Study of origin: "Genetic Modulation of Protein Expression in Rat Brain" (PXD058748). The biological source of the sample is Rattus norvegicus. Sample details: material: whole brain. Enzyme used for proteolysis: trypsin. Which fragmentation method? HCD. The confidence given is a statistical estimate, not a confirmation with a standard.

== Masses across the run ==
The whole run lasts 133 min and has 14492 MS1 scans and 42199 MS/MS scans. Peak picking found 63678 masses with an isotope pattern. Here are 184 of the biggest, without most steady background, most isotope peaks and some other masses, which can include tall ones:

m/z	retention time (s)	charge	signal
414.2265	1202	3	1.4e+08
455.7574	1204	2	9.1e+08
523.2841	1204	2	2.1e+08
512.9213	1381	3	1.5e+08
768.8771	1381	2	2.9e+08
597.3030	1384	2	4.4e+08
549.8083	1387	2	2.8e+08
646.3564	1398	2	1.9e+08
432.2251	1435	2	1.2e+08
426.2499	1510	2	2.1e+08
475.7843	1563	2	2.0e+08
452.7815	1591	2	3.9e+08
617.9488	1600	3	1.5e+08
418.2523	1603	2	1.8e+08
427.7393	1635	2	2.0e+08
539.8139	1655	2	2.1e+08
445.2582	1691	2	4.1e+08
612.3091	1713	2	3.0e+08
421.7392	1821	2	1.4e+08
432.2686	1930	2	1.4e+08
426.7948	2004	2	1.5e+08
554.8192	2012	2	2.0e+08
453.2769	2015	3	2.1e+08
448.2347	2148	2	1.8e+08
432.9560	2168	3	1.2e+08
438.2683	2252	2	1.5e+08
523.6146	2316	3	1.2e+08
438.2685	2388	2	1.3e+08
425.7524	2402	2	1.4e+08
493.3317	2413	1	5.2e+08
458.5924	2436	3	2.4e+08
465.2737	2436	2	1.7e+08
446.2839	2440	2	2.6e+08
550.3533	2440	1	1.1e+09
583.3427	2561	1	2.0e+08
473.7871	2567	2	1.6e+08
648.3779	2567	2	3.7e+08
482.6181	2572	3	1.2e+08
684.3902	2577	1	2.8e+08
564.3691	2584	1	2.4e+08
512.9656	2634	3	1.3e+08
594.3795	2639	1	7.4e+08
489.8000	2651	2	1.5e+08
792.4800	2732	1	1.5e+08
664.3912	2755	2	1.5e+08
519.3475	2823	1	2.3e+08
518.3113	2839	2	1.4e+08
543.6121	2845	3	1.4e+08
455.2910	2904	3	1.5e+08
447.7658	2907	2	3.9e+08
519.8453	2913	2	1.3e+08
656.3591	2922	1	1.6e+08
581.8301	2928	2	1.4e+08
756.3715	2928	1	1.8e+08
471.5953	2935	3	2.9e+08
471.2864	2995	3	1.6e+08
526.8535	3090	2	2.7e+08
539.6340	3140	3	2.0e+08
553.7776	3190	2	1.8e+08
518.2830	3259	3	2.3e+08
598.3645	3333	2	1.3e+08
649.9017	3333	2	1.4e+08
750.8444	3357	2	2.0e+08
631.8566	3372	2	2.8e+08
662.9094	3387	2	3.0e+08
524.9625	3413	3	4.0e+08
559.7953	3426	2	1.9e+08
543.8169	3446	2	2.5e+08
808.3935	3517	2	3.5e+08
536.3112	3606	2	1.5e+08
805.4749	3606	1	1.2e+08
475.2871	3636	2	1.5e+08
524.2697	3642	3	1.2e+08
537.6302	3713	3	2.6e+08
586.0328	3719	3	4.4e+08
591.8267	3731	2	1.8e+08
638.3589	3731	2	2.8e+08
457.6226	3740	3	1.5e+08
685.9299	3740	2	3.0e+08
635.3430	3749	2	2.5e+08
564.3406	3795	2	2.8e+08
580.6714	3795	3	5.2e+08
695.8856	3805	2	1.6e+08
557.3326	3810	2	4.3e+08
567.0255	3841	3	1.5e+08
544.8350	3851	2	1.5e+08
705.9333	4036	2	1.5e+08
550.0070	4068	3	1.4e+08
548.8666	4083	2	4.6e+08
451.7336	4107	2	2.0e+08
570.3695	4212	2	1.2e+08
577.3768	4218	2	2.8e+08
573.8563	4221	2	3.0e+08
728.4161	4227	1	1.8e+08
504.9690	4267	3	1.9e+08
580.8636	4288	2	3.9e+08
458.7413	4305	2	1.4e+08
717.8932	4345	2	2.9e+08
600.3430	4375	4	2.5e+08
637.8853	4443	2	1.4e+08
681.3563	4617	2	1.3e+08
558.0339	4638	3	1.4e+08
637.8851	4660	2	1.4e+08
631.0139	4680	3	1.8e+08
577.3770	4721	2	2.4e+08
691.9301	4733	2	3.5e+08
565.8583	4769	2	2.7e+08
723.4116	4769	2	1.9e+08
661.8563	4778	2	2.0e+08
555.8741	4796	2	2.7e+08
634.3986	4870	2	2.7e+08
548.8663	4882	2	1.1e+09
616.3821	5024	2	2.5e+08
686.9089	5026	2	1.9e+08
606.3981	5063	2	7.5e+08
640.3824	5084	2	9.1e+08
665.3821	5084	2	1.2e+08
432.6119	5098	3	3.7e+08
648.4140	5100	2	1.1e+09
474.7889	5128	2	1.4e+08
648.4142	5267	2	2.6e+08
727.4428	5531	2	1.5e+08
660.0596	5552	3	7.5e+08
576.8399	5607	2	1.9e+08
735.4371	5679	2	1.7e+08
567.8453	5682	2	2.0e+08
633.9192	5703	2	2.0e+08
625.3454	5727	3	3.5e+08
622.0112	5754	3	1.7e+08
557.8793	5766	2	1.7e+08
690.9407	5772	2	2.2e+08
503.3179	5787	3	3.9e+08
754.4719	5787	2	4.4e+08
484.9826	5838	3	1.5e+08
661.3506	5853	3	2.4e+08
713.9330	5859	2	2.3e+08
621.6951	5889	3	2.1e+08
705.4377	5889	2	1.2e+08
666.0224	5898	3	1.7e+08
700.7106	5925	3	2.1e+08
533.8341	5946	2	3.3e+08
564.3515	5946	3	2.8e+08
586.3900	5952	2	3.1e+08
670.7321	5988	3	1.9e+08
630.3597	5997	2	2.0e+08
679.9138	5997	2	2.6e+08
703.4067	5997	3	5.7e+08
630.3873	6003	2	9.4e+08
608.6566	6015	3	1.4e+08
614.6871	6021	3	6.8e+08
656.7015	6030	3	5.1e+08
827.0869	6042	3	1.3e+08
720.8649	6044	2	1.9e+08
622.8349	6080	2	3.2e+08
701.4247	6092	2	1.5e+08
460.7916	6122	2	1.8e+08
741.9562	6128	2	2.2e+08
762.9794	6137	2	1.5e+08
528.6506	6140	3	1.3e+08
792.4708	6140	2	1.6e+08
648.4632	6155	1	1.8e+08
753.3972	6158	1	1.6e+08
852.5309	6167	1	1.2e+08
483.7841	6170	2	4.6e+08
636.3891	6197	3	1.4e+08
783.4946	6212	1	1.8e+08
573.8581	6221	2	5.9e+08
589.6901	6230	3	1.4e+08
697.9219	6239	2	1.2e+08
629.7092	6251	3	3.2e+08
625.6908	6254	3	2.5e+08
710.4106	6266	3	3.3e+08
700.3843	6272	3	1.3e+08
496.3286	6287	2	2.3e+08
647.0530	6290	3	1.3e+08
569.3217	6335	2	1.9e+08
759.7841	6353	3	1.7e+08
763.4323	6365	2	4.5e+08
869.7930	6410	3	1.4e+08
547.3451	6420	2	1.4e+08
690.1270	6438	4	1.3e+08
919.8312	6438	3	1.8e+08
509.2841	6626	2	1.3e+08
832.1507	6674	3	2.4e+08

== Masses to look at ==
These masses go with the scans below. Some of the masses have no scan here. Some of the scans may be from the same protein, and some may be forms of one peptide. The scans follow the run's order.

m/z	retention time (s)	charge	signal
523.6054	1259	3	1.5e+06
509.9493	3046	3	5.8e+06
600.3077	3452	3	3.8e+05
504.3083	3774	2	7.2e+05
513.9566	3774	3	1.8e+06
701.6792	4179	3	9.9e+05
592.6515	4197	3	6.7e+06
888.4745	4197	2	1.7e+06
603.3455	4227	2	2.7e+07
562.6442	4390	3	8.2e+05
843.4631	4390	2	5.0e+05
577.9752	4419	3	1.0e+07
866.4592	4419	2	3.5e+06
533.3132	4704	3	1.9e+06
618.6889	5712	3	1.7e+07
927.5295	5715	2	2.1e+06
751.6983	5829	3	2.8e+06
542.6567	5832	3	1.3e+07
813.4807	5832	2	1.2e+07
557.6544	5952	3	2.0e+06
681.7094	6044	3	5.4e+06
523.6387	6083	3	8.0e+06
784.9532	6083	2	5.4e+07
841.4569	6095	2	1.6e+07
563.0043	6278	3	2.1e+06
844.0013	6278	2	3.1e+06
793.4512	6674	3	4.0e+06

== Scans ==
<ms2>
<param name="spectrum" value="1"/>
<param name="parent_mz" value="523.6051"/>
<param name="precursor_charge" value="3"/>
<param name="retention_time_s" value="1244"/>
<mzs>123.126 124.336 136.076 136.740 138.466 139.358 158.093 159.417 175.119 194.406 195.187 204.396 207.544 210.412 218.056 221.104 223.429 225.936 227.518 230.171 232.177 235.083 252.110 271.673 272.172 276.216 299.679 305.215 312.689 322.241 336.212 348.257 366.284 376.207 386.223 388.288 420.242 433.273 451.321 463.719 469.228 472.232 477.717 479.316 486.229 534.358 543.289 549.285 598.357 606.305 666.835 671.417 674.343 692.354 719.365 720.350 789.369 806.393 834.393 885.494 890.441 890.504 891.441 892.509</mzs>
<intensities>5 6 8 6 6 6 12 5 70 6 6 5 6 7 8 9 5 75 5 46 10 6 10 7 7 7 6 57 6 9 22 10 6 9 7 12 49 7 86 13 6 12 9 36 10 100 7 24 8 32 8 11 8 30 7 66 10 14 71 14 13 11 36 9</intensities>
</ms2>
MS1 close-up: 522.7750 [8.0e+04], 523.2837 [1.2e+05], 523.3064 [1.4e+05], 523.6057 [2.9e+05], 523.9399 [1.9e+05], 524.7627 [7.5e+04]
Peptide call: [+304.2071]-DEGNNHM[+15.9949]K[+304.2071] - very high, 99%
Marked peaks:
y2++ 299.679
tag ion 305.215
b1+ 420.242
y1+ 451.321
b6-NH3++ 477.717
b6++ 486.229
y2-CH4SO+ 534.358
b2+ 549.285
y2+ 598.357
b3+ 606.305
y3-CH4SO+ 671.417
a4+ 692.354
b4+ 720.350
a5+ 806.393
b5+ 834.393

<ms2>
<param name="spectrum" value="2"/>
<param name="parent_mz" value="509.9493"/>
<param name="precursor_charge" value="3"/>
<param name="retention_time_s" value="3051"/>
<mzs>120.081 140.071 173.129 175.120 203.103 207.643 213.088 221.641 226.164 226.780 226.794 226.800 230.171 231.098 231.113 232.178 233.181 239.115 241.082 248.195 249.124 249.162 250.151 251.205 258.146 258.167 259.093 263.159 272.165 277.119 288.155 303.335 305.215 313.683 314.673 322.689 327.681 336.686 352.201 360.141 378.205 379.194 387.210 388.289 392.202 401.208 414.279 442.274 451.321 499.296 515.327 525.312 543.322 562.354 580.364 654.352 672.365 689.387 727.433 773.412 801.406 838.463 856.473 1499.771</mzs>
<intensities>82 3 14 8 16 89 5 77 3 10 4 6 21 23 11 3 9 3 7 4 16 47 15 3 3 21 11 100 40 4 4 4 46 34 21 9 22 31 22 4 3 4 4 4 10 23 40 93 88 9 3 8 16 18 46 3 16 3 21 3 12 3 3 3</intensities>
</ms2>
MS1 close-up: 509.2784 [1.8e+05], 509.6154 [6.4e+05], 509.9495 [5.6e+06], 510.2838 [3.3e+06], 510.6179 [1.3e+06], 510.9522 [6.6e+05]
Peptide call: [+304.2071]-HTEEFEK[+304.2071] - very high, 99%
Marked peaks:
immonium F 120.081
int TE-CO 203.103
int TE-H2O 213.088
b1++ 221.641
y1++ 226.164
int TE 231.098
int EE-H2O 241.082
int EF-CO 249.124
int EE 259.093
b2-H2O++ 263.159
b2++ 272.165
int EF 277.119
tag ion 305.215
b3-H2O++ 327.681
b3++ 336.686
int TEE 360.141
b4-H2O++ 392.202
b4++ 401.208
a1+ 414.279
b1+ 442.274
y1+ 451.321
a2+ 515.327
b2-H2O+ 525.312
b2+ 543.322
y2-H2O+ 562.354
y2+ 580.364
b3-H2O+ 654.352
b3+ 672.365
y3+ 727.433
a4+ 773.412
b4+ 801.406
y4-H2O+ 838.463
y4+ 856.473

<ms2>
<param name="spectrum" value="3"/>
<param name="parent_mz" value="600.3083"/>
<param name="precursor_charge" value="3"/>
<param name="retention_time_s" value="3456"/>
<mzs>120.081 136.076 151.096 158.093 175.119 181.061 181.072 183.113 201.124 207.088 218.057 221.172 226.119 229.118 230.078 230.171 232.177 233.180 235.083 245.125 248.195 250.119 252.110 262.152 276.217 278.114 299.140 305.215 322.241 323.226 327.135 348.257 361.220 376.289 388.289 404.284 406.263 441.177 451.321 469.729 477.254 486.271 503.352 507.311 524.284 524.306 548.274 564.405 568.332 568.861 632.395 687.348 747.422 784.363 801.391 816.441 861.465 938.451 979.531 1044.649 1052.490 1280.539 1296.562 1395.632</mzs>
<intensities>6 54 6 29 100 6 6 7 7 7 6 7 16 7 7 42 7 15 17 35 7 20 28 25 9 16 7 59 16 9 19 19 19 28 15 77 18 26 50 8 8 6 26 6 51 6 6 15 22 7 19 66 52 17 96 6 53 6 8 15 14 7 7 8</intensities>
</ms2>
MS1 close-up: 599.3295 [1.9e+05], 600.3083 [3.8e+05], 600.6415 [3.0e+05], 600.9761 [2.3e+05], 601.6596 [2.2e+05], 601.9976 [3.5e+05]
Peptide call: [+304.2071]-VVEDNHNYYVSR - very high, 99%
Marked peaks:
immonium Y 136.076
y1-NH3+ 158.093
y1+ 175.119
int VE-CO 201.124
int VE 229.118
int DN 230.078
y2-NH3+ 245.125
int NY-CO 250.119
int NH 252.110
y2+ 262.152
int NY 278.114
int YY-CO 299.140
tag ion 305.215
int YY 327.135
y3+ 361.220
a1+ 376.289
b1+ 404.284
int NYY 441.177
y7++ 469.729
b2+ 503.352
y4+ 524.284
b7-NH3++ 548.274
b3+ 632.395
y5+ 687.348
b4+ 747.422
y6-NH3+ 784.363
y6+ 801.391
b5+ 861.465
y7+ 938.451
y8+ 1052.490
y10+ 1296.562
y11+ 1395.632

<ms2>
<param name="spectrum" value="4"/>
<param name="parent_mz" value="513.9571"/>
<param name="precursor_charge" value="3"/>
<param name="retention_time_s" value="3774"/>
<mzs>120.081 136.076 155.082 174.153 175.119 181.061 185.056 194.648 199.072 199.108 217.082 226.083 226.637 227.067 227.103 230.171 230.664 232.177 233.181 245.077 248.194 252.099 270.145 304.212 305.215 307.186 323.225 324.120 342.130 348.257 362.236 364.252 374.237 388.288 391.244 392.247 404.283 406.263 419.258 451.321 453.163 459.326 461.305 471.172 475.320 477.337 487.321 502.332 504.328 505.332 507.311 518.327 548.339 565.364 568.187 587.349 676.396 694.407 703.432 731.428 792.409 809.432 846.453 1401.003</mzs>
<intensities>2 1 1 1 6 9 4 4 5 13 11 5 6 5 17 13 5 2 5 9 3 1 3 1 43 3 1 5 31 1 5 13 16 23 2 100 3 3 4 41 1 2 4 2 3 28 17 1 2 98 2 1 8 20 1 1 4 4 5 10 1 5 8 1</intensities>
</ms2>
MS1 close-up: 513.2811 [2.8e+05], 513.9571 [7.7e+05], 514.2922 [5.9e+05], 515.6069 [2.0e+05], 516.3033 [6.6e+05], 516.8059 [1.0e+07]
Peptide call: [+304.2071]-SLPEDENK[+304.2071] - very high, 99%
Marked peaks:
int PE-CO 199.108
int ED-CO 217.082
int ED-H2O 227.067
int PE 227.103
int ED 245.077
tag ion 305.215
int PED-H2O 324.120
int PED 342.130
a1+ 364.252
b1+ 392.247
y1+ 451.321
int PEDE 471.172
a2+ 477.337
b2-H2O+ 487.321
b2+ 505.332
y2-NH3+ 548.339
y2+ 565.364
y3-H2O+ 676.396
y3+ 694.407
a4+ 703.432
b4+ 731.428
y4-NH3+ 792.409
y4+ 809.432
b5+ 846.453

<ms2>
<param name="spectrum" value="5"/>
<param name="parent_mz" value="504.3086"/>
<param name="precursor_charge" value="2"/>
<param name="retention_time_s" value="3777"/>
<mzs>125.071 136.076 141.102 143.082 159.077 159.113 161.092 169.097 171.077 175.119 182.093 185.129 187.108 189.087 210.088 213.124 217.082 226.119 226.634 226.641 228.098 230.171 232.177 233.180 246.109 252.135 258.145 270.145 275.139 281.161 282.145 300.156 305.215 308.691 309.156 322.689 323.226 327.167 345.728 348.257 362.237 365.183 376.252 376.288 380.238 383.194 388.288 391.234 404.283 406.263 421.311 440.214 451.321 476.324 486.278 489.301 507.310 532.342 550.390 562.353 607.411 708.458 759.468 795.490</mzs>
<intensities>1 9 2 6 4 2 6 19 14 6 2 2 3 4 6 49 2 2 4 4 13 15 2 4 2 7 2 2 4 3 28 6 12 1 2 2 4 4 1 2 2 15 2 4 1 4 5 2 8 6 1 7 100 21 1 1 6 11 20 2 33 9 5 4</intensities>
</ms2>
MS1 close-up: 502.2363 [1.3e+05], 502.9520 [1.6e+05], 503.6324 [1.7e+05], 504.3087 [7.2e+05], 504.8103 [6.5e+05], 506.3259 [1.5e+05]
Peptide call: [+42.0106]-AVSTGVK[+304.2071] - moderate, 75%
Marked peaks:
int TG 159.077
int VS-CO 159.113
int ST-CO 161.092
int VS-H2O 169.097
int ST-H2O 171.077
a2+ 185.129
int VS 187.108
int ST 189.087
b2+ 213.124
int STG-H2O 228.098
int STG 246.109
int TGV 258.145
b3-H2O+ 282.145
b3+ 300.156
tag ion 305.215
y4-H2O++ 345.728
b4-H2O+ 383.194
b5-H2O+ 440.214
y1+ 451.321
y2+ 550.390
y3+ 607.411
y4+ 708.458
y5+ 795.490

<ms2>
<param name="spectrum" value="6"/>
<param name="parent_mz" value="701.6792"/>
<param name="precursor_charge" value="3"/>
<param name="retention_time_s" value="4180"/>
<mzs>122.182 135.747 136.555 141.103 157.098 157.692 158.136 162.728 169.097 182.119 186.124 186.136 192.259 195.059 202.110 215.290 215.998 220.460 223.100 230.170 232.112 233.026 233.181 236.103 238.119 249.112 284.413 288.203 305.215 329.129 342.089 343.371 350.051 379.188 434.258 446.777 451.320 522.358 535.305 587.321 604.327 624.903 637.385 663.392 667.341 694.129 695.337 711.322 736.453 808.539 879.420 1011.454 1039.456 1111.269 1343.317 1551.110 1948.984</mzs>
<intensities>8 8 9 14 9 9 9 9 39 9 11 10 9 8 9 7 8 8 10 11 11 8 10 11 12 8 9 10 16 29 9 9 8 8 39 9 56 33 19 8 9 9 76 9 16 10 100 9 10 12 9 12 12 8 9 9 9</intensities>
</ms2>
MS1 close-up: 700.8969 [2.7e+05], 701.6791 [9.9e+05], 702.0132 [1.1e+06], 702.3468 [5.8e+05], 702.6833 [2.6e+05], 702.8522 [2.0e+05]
Peptide call: [+304.2071]-ETC[+57.0215]PSC[+57.0215]PAC[+57.0215]VDAK[+304.2071] - very high, 99%
Marked peaks:
int PA-CO 141.103
int PA 169.097
tag ion 305.215
int C[+57.0215]PA 329.129
b1+ 434.258
y1+ 451.320
y2+ 522.358
b2+ 535.305
y3+ 637.385
a3+ 667.341
b3+ 695.337
y4+ 736.453
b5+ 879.420
a6+ 1011.454
b6+ 1039.456

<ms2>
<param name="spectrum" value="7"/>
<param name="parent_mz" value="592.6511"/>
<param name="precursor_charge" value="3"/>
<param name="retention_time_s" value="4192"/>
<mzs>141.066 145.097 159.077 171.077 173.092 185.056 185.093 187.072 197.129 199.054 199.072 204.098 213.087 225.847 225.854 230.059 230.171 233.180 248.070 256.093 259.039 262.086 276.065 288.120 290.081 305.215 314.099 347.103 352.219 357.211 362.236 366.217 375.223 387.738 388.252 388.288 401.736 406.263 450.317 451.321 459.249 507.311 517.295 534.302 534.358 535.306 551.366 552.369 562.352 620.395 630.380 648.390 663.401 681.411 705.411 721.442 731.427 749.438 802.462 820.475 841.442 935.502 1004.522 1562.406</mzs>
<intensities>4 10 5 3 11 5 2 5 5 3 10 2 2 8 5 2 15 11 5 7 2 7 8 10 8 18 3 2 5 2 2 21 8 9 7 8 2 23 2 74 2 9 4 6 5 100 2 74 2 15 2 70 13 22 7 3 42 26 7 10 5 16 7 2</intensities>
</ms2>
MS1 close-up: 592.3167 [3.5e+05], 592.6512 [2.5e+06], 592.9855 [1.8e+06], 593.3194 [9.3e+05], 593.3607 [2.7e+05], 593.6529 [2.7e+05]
Peptide call: [+304.2071]-TELTADC[+57.0215]ETK[+304.2071] - very high, 99%
Marked peaks:
int TA-CO 145.097
int AD-CO 159.077
int TA 173.092
int AD 187.072
int DC[+57.0215]-CO 248.070
int C[+57.0215]E-CO 262.086
int DC[+57.0215] 276.065
int TAD 288.120
int C[+57.0215]E 290.081
tag ion 305.215
int ADC[+57.0215] 347.103
b1+ 406.263
y1+ 451.321
a2+ 507.311
b2-H2O+ 517.295
y2-H2O+ 534.358
b2+ 535.306
y2+ 552.369
a3+ 620.395
b3-H2O+ 630.380
b3+ 648.390
y3-H2O+ 663.401
y3+ 681.411
a4+ 721.442
b4-H2O+ 731.427
b4+ 749.438
b5-H2O+ 802.462
b5+ 820.475
y4+ 841.442
b6+ 935.502

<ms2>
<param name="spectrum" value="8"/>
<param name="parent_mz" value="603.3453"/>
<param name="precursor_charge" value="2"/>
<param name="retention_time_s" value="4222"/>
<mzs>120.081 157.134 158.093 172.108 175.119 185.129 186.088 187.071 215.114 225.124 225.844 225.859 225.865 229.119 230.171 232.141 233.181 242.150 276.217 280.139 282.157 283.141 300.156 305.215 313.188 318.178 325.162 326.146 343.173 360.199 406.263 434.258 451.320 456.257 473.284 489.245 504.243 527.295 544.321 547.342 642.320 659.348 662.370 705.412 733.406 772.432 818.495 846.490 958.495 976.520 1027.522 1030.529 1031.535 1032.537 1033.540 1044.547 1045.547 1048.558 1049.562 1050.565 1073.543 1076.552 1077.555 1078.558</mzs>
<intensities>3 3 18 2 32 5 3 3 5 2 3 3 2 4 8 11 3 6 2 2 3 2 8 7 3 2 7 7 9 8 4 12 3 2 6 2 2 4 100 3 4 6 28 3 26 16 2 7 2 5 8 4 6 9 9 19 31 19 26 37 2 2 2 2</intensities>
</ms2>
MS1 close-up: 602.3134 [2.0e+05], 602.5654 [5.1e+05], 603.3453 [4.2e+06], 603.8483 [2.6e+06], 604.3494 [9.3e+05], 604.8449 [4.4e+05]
Peptide call: [+304.2071]-ELDALQGR - very high, 99%
Marked peaks:
int AL-CO 157.134
y1-NH3+ 158.093
y1+ 175.119
int AL 185.129
int QG 186.088
int DA 187.071
y2-NH3+ 215.114
int LD 229.119
y2+ 232.141
int LQ 242.150
int LDA 300.156
tag ion 305.215
int ALQ 313.188
y3-NH3+ 343.173
y3+ 360.199
a1+ 406.263
b1+ 434.258
y4-NH3+ 456.257
y4+ 473.284
y5-NH3+ 527.295
y5+ 544.321
b2+ 547.342
y6-NH3+ 642.320
y6+ 659.348
b3+ 662.370
a4+ 705.412
b4+ 733.406
y7+ 772.432
a5+ 818.495
b5+ 846.490

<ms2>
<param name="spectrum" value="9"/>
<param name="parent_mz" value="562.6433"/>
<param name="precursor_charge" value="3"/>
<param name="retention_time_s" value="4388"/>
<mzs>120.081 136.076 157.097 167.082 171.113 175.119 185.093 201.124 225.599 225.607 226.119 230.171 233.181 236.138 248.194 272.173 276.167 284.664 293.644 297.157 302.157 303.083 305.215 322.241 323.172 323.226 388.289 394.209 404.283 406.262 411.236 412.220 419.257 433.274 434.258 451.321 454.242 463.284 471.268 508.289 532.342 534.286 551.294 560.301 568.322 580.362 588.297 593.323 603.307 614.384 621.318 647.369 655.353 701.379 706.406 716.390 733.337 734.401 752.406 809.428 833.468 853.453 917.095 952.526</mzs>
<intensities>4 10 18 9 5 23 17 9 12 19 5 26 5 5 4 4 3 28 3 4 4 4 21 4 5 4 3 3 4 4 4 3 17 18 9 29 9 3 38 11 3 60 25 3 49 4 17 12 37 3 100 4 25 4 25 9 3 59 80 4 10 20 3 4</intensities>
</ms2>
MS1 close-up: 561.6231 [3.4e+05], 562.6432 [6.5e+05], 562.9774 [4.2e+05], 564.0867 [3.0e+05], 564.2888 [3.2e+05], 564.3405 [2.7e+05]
Peptide call: [+304.2071]-NDSIVTPSPPQAR - very high, 99%
Marked peaks:
int PS-CO 157.097
int PS-H2O 167.082
y1+ 175.119
int PS 185.093
int SI 201.124
int PQ 226.119
y4++ 236.138
y5++ 284.664
int PQA 297.157
tag ion 305.215
int PPQ 323.172
int PPQA 394.209
b1+ 419.257
y4-NH3+ 454.242
y4+ 471.268
b2+ 534.286
y5-NH3+ 551.294
y5+ 568.322
a3+ 593.323
b3-H2O+ 603.307
b3+ 621.318
y6+ 655.353
a4+ 706.406
b4-H2O+ 716.390
b4+ 734.401
y7+ 752.406
b5+ 833.468
y8+ 853.453
y9+ 952.526

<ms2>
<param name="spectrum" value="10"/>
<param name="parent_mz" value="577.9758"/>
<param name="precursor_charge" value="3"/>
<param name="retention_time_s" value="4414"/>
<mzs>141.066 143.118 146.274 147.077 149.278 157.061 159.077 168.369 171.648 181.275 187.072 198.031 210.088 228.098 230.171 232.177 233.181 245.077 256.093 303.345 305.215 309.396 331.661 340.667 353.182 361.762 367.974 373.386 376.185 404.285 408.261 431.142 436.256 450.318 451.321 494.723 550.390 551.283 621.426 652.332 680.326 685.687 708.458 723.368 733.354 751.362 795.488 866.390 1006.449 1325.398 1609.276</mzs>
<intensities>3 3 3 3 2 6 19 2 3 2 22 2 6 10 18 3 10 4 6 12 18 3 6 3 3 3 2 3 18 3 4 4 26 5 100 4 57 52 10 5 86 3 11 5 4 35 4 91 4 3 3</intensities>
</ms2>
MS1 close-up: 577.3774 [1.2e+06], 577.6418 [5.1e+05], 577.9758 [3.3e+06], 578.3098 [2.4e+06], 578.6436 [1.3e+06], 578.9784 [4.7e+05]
Peptide call: [+304.2071]-MDEADASSAVK[+304.2071] - very high, 99%
Marked peaks:
int AS-H2O 141.066
int AS 159.077
int AD 187.072
int DE 245.077
tag ion 305.215
a1+ 408.261
int DEAD 431.142
b1+ 436.256
y1+ 451.321
y2+ 550.390
b2+ 551.283
y3+ 621.426
a3+ 652.332
b3+ 680.326
y4+ 708.458
a4+ 723.368
b4-H2O+ 733.354
b4+ 751.362
y5+ 795.488
b5+ 866.390
b7-H2O+ 1006.449

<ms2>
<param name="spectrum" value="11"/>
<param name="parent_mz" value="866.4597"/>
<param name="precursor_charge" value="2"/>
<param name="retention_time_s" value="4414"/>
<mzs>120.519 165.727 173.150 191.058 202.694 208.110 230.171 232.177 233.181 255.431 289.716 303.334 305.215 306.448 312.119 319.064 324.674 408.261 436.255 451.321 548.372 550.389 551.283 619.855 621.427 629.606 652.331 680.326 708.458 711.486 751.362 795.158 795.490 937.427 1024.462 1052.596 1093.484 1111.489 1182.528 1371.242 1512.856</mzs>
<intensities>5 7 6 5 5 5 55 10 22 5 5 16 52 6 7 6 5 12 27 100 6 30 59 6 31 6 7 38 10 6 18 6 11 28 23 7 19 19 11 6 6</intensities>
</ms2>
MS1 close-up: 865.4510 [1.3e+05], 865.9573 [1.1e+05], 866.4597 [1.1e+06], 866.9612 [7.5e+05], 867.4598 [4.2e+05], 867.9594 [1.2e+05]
The same neutral mass as scan 10, at another charge and at about the same time. The peaks in common include that scan's b2+, b3+, b4+, y1+, y2+, y3+, y4+ and y5+.
Peptide call: [+304.2071]-MDEADASSAVK[+304.2071] - very high, 99%
Marked peaks:
tag ion 305.215
a1+ 408.261
b1+ 436.255
y1+ 451.321
y2+ 550.389
b2+ 551.283
y3+ 621.427
a3+ 652.331
b3+ 680.326
y4+ 708.458
b4+ 751.362
y5+ 795.490
b6+ 937.427
b7+ 1024.462
y8+ 1052.596
b8-H2O+ 1093.484
b8+ 1111.489
b9+ 1182.528

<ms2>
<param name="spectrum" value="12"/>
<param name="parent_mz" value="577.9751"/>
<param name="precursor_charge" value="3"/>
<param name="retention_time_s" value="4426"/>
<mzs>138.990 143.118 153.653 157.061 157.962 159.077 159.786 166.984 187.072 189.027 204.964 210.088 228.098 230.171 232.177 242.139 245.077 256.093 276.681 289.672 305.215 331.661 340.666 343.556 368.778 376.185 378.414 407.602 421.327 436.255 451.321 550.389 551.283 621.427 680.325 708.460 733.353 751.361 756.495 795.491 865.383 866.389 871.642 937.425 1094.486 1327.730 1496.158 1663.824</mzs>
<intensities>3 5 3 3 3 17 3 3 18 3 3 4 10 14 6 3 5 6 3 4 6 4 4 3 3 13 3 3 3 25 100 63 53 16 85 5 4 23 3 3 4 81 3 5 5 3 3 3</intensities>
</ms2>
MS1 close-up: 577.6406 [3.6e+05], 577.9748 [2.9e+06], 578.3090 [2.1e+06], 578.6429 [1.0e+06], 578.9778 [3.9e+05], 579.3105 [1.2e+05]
The same neutral mass as scan 11, at another charge and at about the same time. Shared peaks include scan 11's b3+, b4+, b6+, y1+, y2+, y3+, y4+ and y5+.
Peptide call: [+304.2071]-MDEADASSAVK[+304.2071] - very high, 99%
Marked peaks:
int AS 159.077
int AD 187.072
int DE 245.077
tag ion 305.215
b1+ 436.255
y1+ 451.321
y2+ 550.389
b2+ 551.283
y3+ 621.427
b3+ 680.325
y4+ 708.460
b4-H2O+ 733.353
b4+ 751.361
y5+ 795.491
b5+ 866.389
b6+ 937.425

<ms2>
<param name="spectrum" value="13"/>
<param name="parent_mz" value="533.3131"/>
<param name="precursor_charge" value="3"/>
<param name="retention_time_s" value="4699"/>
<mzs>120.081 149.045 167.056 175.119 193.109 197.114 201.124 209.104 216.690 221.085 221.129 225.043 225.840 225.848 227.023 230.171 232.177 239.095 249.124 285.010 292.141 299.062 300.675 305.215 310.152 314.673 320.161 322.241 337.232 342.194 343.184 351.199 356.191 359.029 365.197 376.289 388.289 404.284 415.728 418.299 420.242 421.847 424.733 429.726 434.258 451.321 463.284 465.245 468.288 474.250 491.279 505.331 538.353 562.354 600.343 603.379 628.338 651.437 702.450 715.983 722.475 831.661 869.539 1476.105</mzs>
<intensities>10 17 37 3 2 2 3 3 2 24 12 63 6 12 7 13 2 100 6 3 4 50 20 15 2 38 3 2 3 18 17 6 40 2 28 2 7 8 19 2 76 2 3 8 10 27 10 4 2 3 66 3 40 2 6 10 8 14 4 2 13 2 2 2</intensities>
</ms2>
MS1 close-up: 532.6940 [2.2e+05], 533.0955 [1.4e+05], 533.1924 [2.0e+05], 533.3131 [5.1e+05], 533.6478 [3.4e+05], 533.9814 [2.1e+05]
Peptide call: [+304.2071]-DAHTFALSK[+304.2071] - very high, 99%
Marked peaks:
immonium F 120.081
int LS 201.124
int AH 209.104
int TF-CO 221.129
int TF 249.124
int AHT-H2O 292.141
tag ion 305.215
int AHT 310.152
b3++ 314.673
int TFA 320.161
b4-H2O++ 356.191
b4++ 365.197
b1+ 420.242
b5-H2O++ 429.726
y1+ 451.321
a2+ 463.284
b6-H2O++ 465.245
b6++ 474.250
b2+ 491.279
y2+ 538.353
a3+ 600.343
b3+ 628.338
y3+ 651.437
y4+ 722.475
y5+ 869.539

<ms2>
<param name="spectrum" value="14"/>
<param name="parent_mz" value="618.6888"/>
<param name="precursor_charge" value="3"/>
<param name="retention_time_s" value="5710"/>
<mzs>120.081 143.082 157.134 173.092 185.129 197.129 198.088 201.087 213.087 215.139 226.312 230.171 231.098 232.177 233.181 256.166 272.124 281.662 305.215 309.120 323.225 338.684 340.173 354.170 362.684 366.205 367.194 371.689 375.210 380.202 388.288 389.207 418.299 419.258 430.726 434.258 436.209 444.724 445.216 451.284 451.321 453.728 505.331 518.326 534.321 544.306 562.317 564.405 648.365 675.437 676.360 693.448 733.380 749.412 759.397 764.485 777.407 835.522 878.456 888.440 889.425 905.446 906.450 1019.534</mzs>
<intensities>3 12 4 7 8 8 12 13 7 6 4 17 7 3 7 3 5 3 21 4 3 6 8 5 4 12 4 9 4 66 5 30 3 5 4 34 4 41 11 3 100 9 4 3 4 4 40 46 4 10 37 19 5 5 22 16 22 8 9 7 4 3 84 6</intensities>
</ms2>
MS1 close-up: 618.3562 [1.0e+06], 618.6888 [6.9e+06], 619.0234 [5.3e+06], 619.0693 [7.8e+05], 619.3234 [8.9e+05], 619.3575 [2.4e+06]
Peptide call: [+304.2071]-EQNTELAAELK[+304.2071] - very high, 99%
Marked peaks:
int AA 143.082
int LA-CO 157.134
int AE-CO 173.092
int LA 185.129
int AE 201.087
int TE-H2O 213.087
int TE 231.098
int LAA 256.166
int AAE 272.124
tag ion 305.215
b1+ 434.258
y1+ 451.321
a2+ 534.321
b2-H2O+ 544.306
b2+ 562.317
y2+ 564.405
a3+ 648.365
y3-H2O+ 675.437
b3+ 676.360
y3+ 693.448
a4+ 749.412
b4-H2O+ 759.397
y4+ 764.485
b4+ 777.407
y5+ 835.522
a5+ 878.456
b5-H2O+ 888.440
b5-NH3+ 889.425
b5+ 906.450
b6+ 1019.534

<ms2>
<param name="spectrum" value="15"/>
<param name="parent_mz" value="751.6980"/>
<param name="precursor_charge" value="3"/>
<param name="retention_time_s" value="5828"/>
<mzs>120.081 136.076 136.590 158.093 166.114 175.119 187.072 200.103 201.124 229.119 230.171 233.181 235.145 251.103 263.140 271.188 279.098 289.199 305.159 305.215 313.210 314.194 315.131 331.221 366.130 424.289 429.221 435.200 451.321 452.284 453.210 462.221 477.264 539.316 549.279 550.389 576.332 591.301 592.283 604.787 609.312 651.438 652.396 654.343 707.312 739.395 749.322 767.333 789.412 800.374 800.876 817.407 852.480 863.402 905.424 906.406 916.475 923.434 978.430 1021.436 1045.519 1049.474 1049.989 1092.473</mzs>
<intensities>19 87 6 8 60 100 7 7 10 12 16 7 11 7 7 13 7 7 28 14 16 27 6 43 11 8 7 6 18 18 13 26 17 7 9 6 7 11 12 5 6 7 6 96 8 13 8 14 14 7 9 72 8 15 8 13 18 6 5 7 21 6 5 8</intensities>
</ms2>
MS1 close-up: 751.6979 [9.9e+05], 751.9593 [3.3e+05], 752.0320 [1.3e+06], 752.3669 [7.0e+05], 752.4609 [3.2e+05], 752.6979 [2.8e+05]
Peptide call: [+304.2071]-FSDYVEVADAQDYDRR - very high, 99%
Marked peaks:
immonium F 120.081
immonium Y 136.076
y1-NH3+ 158.093
y2++ 166.114
y1+ 175.119
int AD 187.072
int AQ 200.103
int VE-CO 201.124
int VE 229.119
int YV-CO 235.145
int DY-CO 251.103
int YV 263.140
int DY 279.098
y4++ 305.159
tag ion 305.215
y2-H2O+ 313.210
y2-NH3+ 314.194
int DAQ 315.131
y2+ 331.221
int SDY 366.130
a1+ 424.289
y3-NH3+ 429.221
int YDR 435.200
b1+ 452.284
y7++ 462.221
b2+ 539.316
y4-H2O+ 591.301
y4-NH3+ 592.283
y10++ 604.787
y4+ 609.312
b3+ 654.343
y5-NH3+ 707.312
a4+ 789.412
y13++ 800.374
y13++ isotope 800.876
b4+ 817.407
y7-H2O+ 905.424
y7-NH3+ 906.406
b5+ 916.475
y7+ 923.434
y8-NH3+ 1021.436
b6+ 1045.519
y9-NH3+ 1092.473

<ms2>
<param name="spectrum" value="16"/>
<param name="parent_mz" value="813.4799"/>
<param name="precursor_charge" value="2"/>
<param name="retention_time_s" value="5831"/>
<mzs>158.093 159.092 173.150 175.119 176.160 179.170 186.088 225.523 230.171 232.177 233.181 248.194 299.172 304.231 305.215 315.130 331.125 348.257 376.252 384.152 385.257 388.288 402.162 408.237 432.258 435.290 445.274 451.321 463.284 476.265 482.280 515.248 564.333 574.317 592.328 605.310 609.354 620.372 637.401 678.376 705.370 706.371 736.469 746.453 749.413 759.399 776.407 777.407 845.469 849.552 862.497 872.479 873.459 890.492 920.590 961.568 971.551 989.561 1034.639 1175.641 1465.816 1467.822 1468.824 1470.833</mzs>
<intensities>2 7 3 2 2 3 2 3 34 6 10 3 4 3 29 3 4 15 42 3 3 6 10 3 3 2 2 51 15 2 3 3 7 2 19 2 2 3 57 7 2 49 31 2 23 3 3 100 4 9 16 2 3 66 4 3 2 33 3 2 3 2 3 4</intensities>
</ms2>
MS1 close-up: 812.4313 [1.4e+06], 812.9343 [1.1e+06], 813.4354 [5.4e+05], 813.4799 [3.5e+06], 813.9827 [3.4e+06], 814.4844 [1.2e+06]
Peptide call: [+304.2071]-ASENAIVWK[+304.2071] - very high, 99%
Marked peaks:
int NA-CO 158.093
immonium W 159.092
int NA 186.088
int NAI 299.172
tag ion 305.215
int ENA 315.130
int SEN 331.125
a1+ 348.257
b1+ 376.252
int SENA 402.162
a2+ 435.290
b2-H2O+ 445.274
y1+ 451.321
b2+ 463.284
a3+ 564.333
b3-H2O+ 574.317
b3+ 592.328
y2-NH3+ 620.372
y2+ 637.401
a4+ 678.376
b4+ 706.371
y3+ 736.469
a5+ 749.413
b5-H2O+ 759.399
b5+ 777.407
y4+ 849.552
a6+ 862.497
b6-H2O+ 872.479
b6-NH3+ 873.459
b6+ 890.492
y5+ 920.590
a7+ 961.568
b7-H2O+ 971.551
b7+ 989.561
y6+ 1034.639
b8+ 1175.641

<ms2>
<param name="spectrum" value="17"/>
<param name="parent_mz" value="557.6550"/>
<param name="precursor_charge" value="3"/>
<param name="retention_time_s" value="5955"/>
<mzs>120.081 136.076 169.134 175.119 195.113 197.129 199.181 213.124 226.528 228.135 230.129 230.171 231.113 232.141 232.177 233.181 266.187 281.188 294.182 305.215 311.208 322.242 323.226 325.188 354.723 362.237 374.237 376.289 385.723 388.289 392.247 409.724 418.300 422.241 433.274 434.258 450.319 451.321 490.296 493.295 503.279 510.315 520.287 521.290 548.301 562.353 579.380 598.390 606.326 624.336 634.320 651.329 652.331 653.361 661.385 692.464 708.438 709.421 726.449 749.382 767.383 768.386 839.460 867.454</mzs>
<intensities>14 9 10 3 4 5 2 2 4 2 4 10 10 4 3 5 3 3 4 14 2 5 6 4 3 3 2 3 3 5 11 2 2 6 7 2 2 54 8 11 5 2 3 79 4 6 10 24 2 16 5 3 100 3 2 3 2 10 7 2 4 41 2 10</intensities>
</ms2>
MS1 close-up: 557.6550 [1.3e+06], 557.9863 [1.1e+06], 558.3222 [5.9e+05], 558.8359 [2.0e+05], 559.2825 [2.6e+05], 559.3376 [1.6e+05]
Peptide call: [+304.2071]-SEMPPVQFK[+304.2071] - very high, 99%
Marked peaks:
immonium F 120.081
int PV-CO 169.134
int PP 195.113
int PV 197.129
int VQ 228.135
int PPV 294.182
tag ion 305.215
int PVQ 325.188
b1+ 392.247
int PPVQ 422.241
y1+ 451.321
a2+ 493.295
b2-H2O+ 503.279
y6++ 510.315
b2+ 521.290
y2+ 598.390
a3+ 624.336
b3-H2O+ 634.320
b3+ 652.331
y3-H2O+ 708.438
y3-NH3+ 709.421
y3+ 726.449
b4+ 749.382

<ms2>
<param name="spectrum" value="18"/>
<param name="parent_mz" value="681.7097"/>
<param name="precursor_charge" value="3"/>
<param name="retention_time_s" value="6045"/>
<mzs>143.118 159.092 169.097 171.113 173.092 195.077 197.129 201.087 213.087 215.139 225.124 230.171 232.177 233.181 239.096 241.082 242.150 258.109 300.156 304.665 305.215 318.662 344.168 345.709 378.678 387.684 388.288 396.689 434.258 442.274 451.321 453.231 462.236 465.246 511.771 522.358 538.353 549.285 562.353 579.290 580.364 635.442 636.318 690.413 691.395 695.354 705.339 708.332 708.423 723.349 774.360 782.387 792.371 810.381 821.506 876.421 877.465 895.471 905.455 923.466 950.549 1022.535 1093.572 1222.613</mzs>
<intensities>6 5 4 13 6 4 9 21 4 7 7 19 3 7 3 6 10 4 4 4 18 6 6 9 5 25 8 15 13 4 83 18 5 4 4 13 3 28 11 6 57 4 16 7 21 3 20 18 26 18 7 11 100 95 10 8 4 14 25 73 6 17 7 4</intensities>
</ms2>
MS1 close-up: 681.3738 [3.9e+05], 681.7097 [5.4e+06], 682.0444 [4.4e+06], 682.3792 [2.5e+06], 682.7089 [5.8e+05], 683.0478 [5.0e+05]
Peptide call: [+304.2071]-EDSSSLVAELQEK[+304.2071] - very high, 99%
Marked peaks:
int VA-CO 143.118
int VA 171.113
int AE-CO 173.092
int AE 201.087
int LQ 242.150
int QE 258.109
int VAE 300.156
tag ion 305.215
y3-H2O++ 345.709
b1+ 434.258
y1+ 451.321
b2+ 549.285
y2-H2O+ 562.353
y2+ 580.364
b3+ 636.318
y3-H2O+ 690.413
y3-NH3+ 691.395
a4+ 695.354
b4-H2O+ 705.339
y3+ 708.423
b4+ 723.349
a5+ 782.387
b5-H2O+ 792.371
b5+ 810.381
y4+ 821.506
a6+ 895.471
b6-H2O+ 905.455
b6+ 923.466
y5+ 950.549
b7+ 1022.535
b8+ 1093.572
b9+ 1222.613

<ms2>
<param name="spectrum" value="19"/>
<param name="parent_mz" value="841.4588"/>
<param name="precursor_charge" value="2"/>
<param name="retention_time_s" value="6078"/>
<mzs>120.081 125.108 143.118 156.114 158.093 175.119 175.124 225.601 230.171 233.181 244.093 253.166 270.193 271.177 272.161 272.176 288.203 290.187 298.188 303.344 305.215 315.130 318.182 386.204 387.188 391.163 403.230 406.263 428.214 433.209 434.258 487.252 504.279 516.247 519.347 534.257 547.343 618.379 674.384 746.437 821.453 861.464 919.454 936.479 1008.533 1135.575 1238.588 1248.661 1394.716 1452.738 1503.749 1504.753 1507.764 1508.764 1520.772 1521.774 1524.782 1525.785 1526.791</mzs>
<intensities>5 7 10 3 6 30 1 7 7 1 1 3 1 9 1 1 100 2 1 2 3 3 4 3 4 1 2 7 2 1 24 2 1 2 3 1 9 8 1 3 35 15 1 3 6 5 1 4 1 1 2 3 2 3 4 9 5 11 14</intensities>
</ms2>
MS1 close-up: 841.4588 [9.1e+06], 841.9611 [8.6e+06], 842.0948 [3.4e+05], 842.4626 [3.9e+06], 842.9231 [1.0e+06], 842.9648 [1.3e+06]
Peptide call: [+304.2071]-ELAQGFLANQMR - high, 90%
Marked peaks:
immonium F 120.081
y1-NH3+ 158.093
y1+ 175.119
tag ion 305.215
int GFL 318.182
a1+ 406.263
b1+ 434.258
a2+ 519.347
b2+ 547.343
b3+ 618.379
b4+ 746.437
y8-NH3+ 919.454
y8+ 936.479
y10+ 1135.575
y11+ 1248.661

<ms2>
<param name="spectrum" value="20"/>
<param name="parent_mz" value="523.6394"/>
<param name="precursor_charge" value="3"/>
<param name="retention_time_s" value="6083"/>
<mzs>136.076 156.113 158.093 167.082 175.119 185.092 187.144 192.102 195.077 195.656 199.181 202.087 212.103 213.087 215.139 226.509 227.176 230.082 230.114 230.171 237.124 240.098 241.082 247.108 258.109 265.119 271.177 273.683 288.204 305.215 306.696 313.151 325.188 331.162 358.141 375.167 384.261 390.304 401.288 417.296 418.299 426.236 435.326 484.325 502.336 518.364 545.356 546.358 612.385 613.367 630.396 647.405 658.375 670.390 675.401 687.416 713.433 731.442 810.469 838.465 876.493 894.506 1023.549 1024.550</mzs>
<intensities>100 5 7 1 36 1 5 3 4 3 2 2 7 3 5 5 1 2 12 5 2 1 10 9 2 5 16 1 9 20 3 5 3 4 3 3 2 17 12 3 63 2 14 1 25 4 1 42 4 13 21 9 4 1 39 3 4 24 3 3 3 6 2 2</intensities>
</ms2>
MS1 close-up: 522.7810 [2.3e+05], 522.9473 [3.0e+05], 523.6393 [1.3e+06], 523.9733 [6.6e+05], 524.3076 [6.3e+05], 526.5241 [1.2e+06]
Peptide call: [+304.2071]-LQEYTQTILR - very high, 99%
Marked peaks:
immonium Y 136.076
y1-NH3+ 158.093
y1+ 175.119
int TI-CO 187.144
int IL-CO 199.181
int TQ-H2O 212.103
int TI 215.139
int IL 227.176
int TQ 230.114
int YT-CO 237.124
int QE-H2O 240.098
int YT-H2O 247.108
int QE 258.109
int YT 265.119
y2-NH3+ 271.177
y2+ 288.204
tag ion 305.215
y5-H2O++ 306.696
int TQT-H2O 313.151
int TQT 331.162
y3-NH3+ 384.261
a1+ 390.304
y3+ 401.288
b1+ 418.299
y4-H2O+ 484.325
y4+ 502.336
a2+ 518.364
b2+ 546.358
y5-H2O+ 612.385
y5-NH3+ 613.367
y5+ 630.396
a3+ 647.405
b3-NH3+ 658.375
b3+ 675.401
y6-H2O+ 713.433
y6+ 731.442
a4+ 810.469
b4+ 838.465
y7-H2O+ 876.493
y7+ 894.506
y8+ 1023.549
y8+ isotope 1024.550

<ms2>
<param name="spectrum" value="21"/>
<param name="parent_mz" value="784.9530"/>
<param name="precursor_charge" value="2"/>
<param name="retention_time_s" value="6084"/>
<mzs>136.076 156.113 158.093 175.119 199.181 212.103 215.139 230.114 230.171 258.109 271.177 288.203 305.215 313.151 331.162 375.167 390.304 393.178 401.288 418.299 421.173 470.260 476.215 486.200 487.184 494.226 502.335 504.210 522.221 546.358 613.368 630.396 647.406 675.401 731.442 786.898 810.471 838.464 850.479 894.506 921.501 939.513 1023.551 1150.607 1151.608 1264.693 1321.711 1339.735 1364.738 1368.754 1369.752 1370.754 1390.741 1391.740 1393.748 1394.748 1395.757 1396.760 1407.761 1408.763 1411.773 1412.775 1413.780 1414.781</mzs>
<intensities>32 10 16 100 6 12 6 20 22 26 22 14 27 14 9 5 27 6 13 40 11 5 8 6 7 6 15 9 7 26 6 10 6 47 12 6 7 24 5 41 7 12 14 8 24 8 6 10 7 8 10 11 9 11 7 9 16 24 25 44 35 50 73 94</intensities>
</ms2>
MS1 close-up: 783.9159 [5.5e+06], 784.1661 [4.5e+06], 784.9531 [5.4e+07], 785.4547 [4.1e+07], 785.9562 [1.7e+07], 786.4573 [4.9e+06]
The same neutral mass as scan 20, at another charge and at about the same time. Shared peaks include scan 20's y1+, y2+, y3+, y4+, y5+, y6+, y7+ and y8+.
Peptide call: [+304.2071]-LQEYTQTILR - very high, 99%
Marked peaks:
immonium Y 136.076
y1-NH3+ 158.093
y1+ 175.119
int TQ-H2O 212.103
int TI 215.139
int TQ 230.114
int QE 258.109
y2-NH3+ 271.177
y2+ 288.203
tag ion 305.215
int TQT-H2O 313.151
int TQT 331.162
int YTQ-H2O 375.167
a1+ 390.304
int YTQ 393.178
y3+ 401.288
b1+ 418.299
int QEY 421.173
int YTQT 494.226
y4+ 502.335
int QEYT 522.221
b2+ 546.358
y5-NH3+ 613.368
y5+ 630.396
a3+ 647.406
b3+ 675.401
y6+ 731.442
a4+ 810.471
b4+ 838.464
y7+ 894.506
b5-H2O+ 921.501
b5+ 939.513
y8+ 1023.551
b7-H2O+ 1150.607
y9+ 1151.608

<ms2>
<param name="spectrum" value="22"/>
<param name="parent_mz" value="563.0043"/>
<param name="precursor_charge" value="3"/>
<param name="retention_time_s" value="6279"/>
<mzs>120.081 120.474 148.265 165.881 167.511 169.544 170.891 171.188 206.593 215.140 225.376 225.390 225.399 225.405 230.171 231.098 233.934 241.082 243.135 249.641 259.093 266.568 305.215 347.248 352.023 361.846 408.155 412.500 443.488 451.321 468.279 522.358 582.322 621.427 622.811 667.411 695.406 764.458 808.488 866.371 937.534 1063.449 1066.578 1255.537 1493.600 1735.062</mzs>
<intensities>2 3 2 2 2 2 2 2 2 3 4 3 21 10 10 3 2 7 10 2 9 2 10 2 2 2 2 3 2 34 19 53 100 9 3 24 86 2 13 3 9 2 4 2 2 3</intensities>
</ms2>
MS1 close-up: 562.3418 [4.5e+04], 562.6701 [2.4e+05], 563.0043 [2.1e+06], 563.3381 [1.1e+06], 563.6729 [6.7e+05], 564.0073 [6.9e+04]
Peptide call: [+304.2071]-YNILEEVAK[+304.2071] - very high, 99%
Marked peaks:
int LE-CO 215.140
int EE-CO 231.098
int EE-H2O 241.082
int LE 243.135
int EE 259.093
tag ion 305.215
y1+ 451.321
b1+ 468.279
y2+ 522.358
b2+ 582.322
y3+ 621.427
a3+ 667.411
b3+ 695.406
b4+ 808.488
b5+ 937.534
b6+ 1066.578

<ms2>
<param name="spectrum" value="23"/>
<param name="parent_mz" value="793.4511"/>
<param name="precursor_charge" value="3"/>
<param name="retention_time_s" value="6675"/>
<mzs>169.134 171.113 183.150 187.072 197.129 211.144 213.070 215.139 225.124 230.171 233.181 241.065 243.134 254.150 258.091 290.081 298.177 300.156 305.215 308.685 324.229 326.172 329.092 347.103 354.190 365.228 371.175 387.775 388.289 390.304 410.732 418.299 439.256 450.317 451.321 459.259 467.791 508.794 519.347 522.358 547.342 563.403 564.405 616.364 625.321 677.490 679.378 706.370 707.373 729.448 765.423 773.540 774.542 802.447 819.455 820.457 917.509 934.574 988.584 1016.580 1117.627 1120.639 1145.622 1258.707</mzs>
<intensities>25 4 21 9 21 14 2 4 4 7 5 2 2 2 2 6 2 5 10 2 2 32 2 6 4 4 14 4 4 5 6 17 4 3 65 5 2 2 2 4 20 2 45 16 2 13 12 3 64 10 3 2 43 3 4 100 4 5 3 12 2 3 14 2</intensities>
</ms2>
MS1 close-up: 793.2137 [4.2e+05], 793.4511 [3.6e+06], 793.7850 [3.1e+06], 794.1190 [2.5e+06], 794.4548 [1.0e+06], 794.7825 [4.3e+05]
Peptide call: [+304.2071]-LEC[+57.0215]LPVELGEC[+57.0215]PLLK[+304.2071] - very high, 99%
Marked peaks:
int PV-CO 169.134
int LG 171.113
int LP-CO 183.150
int GE 187.072
int PV 197.129
int LP 211.144
int EL-CO 215.139
int EL-H2O 225.124
int EL 243.134
int C[+57.0215]P 258.091
int EC[+57.0215] 290.081
int ELG 300.156
tag ion 305.215
int PLL 324.229
int PVE 326.172
int GEC[+57.0215]-H2O 329.092
int GEC[+57.0215] 347.103
int C[+57.0215]LP 371.175
y4++ 387.775
a1+ 390.304
b1+ 418.299
int LPVE 439.256
y1+ 451.321
y5++ 467.791
a2+ 519.347
b2+ 547.342
y2+ 564.405
int PVELGE 625.321
y3+ 677.490
a3+ 679.378
b3+ 707.373
y4+ 774.542
b4-H2O+ 802.447
b4+ 820.457
b5+ 917.509
y5+ 934.574
a6+ 988.584
b6+ 1016.580
a7+ 1117.627
y7+ 1120.639
b7+ 1145.622
b8+ 1258.707

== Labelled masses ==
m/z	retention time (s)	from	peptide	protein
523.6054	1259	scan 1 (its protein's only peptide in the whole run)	[+304.2071]-DEGNNHM[+15.9949]K[+304.2071]	Sgtb (rests on one peptide)
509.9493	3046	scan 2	[+304.2071]-HTEEFEK[+304.2071]	Rb1cc1
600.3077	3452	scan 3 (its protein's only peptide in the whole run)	[+304.2071]-VVEDNHNYYVSR	Plxdc1 (rests on one peptide)
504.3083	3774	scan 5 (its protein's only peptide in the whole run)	[+42.0106]-AVSTGVK[+304.2071] (uncertain)	Ube2v2, if the peptide is right (rests on one peptide)
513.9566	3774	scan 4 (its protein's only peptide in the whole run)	[+304.2071]-SLPEDENK[+304.2071]	Ubr2 (rests on one peptide)
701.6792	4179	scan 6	[+304.2071]-ETC[+57.0215]PSC[+57.0215]PAC[+57.0215]VDAK[+304.2071]	Arhgap35
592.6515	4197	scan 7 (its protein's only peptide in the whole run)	[+304.2071]-TELTADC[+57.0215]ETK[+304.2071]	Map1 (or a close relative) (rests on one peptide)
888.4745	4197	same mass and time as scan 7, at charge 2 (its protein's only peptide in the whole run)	[+304.2071]-TELTADC[+57.0215]ETK[+304.2071]	Map1 (or a close relative) (rests on one peptide)
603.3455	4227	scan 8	[+304.2071]-ELDALQGR	Nptxr
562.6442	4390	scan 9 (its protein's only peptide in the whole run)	[+304.2071]-NDSIVTPSPPQAR	Mff (rests on one peptide)
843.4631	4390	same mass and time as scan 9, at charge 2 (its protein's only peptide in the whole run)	[+304.2071]-NDSIVTPSPPQAR	Mff (rests on one peptide)
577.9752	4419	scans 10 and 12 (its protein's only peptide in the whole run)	[+304.2071]-MDEADASSAVK[+304.2071]	Tardbp (rests on one peptide)
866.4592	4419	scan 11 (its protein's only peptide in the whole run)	[+304.2071]-MDEADASSAVK[+304.2071]	Tardbp (rests on one peptide)
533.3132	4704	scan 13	[+304.2071]-DAHTFALSK[+304.2071]	Arhgap35
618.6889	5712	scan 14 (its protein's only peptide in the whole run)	[+304.2071]-EQNTELAAELK[+304.2071]	Gripap1 (rests on one peptide)
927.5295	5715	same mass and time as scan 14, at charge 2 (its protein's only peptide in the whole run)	[+304.2071]-EQNTELAAELK[+304.2071]	Gripap1 (rests on one peptide)
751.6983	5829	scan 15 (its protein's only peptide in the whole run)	[+304.2071]-FSDYVEVADAQDYDRR	Phactr1 (rests on one peptide)
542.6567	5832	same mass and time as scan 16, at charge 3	[+304.2071]-ASENAIVWK[+304.2071]	Ap2m1
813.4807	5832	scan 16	[+304.2071]-ASENAIVWK[+304.2071]	Ap2m1
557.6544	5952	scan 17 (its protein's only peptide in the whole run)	[+304.2071]-SEMPPVQFK[+304.2071]	Rap1gds1 (rests on one peptide)
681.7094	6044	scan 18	[+304.2071]-EDSSSLVAELQEK[+304.2071]	Rb1cc1
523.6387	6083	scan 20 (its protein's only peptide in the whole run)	[+304.2071]-LQEYTQTILR	Calb2 (rests on one peptide)
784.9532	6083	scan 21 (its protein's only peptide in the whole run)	[+304.2071]-LQEYTQTILR	Calb2 (rests on one peptide)
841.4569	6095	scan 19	[+304.2071]-ELAQGFLANQMR	Rb1cc1
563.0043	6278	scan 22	[+304.2071]-YNILEEVAK[+304.2071]	Nos1
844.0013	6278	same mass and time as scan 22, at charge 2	[+304.2071]-YNILEEVAK[+304.2071]	Nos1
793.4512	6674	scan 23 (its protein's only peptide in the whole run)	[+304.2071]-LEC[+57.0215]LPVELGEC[+57.0215]PLLK[+304.2071]	Lrrc8a (rests on one peptide)

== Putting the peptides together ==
- Scans 2, 18 and 19: 3 peptides of RB1-inducible coiled-coil protein 1 (Rb1cc1, D3ZHK4). These scans cover residues 387-398, 995-1001 and 1278-1290 of its 1588 residues.
- Scans 6 and 13: 2 peptides of Rho GTPase-activating protein 35 (Arhgap35, P81128). These scans cover residues 212-220 and 557-569 of its 1499 residues.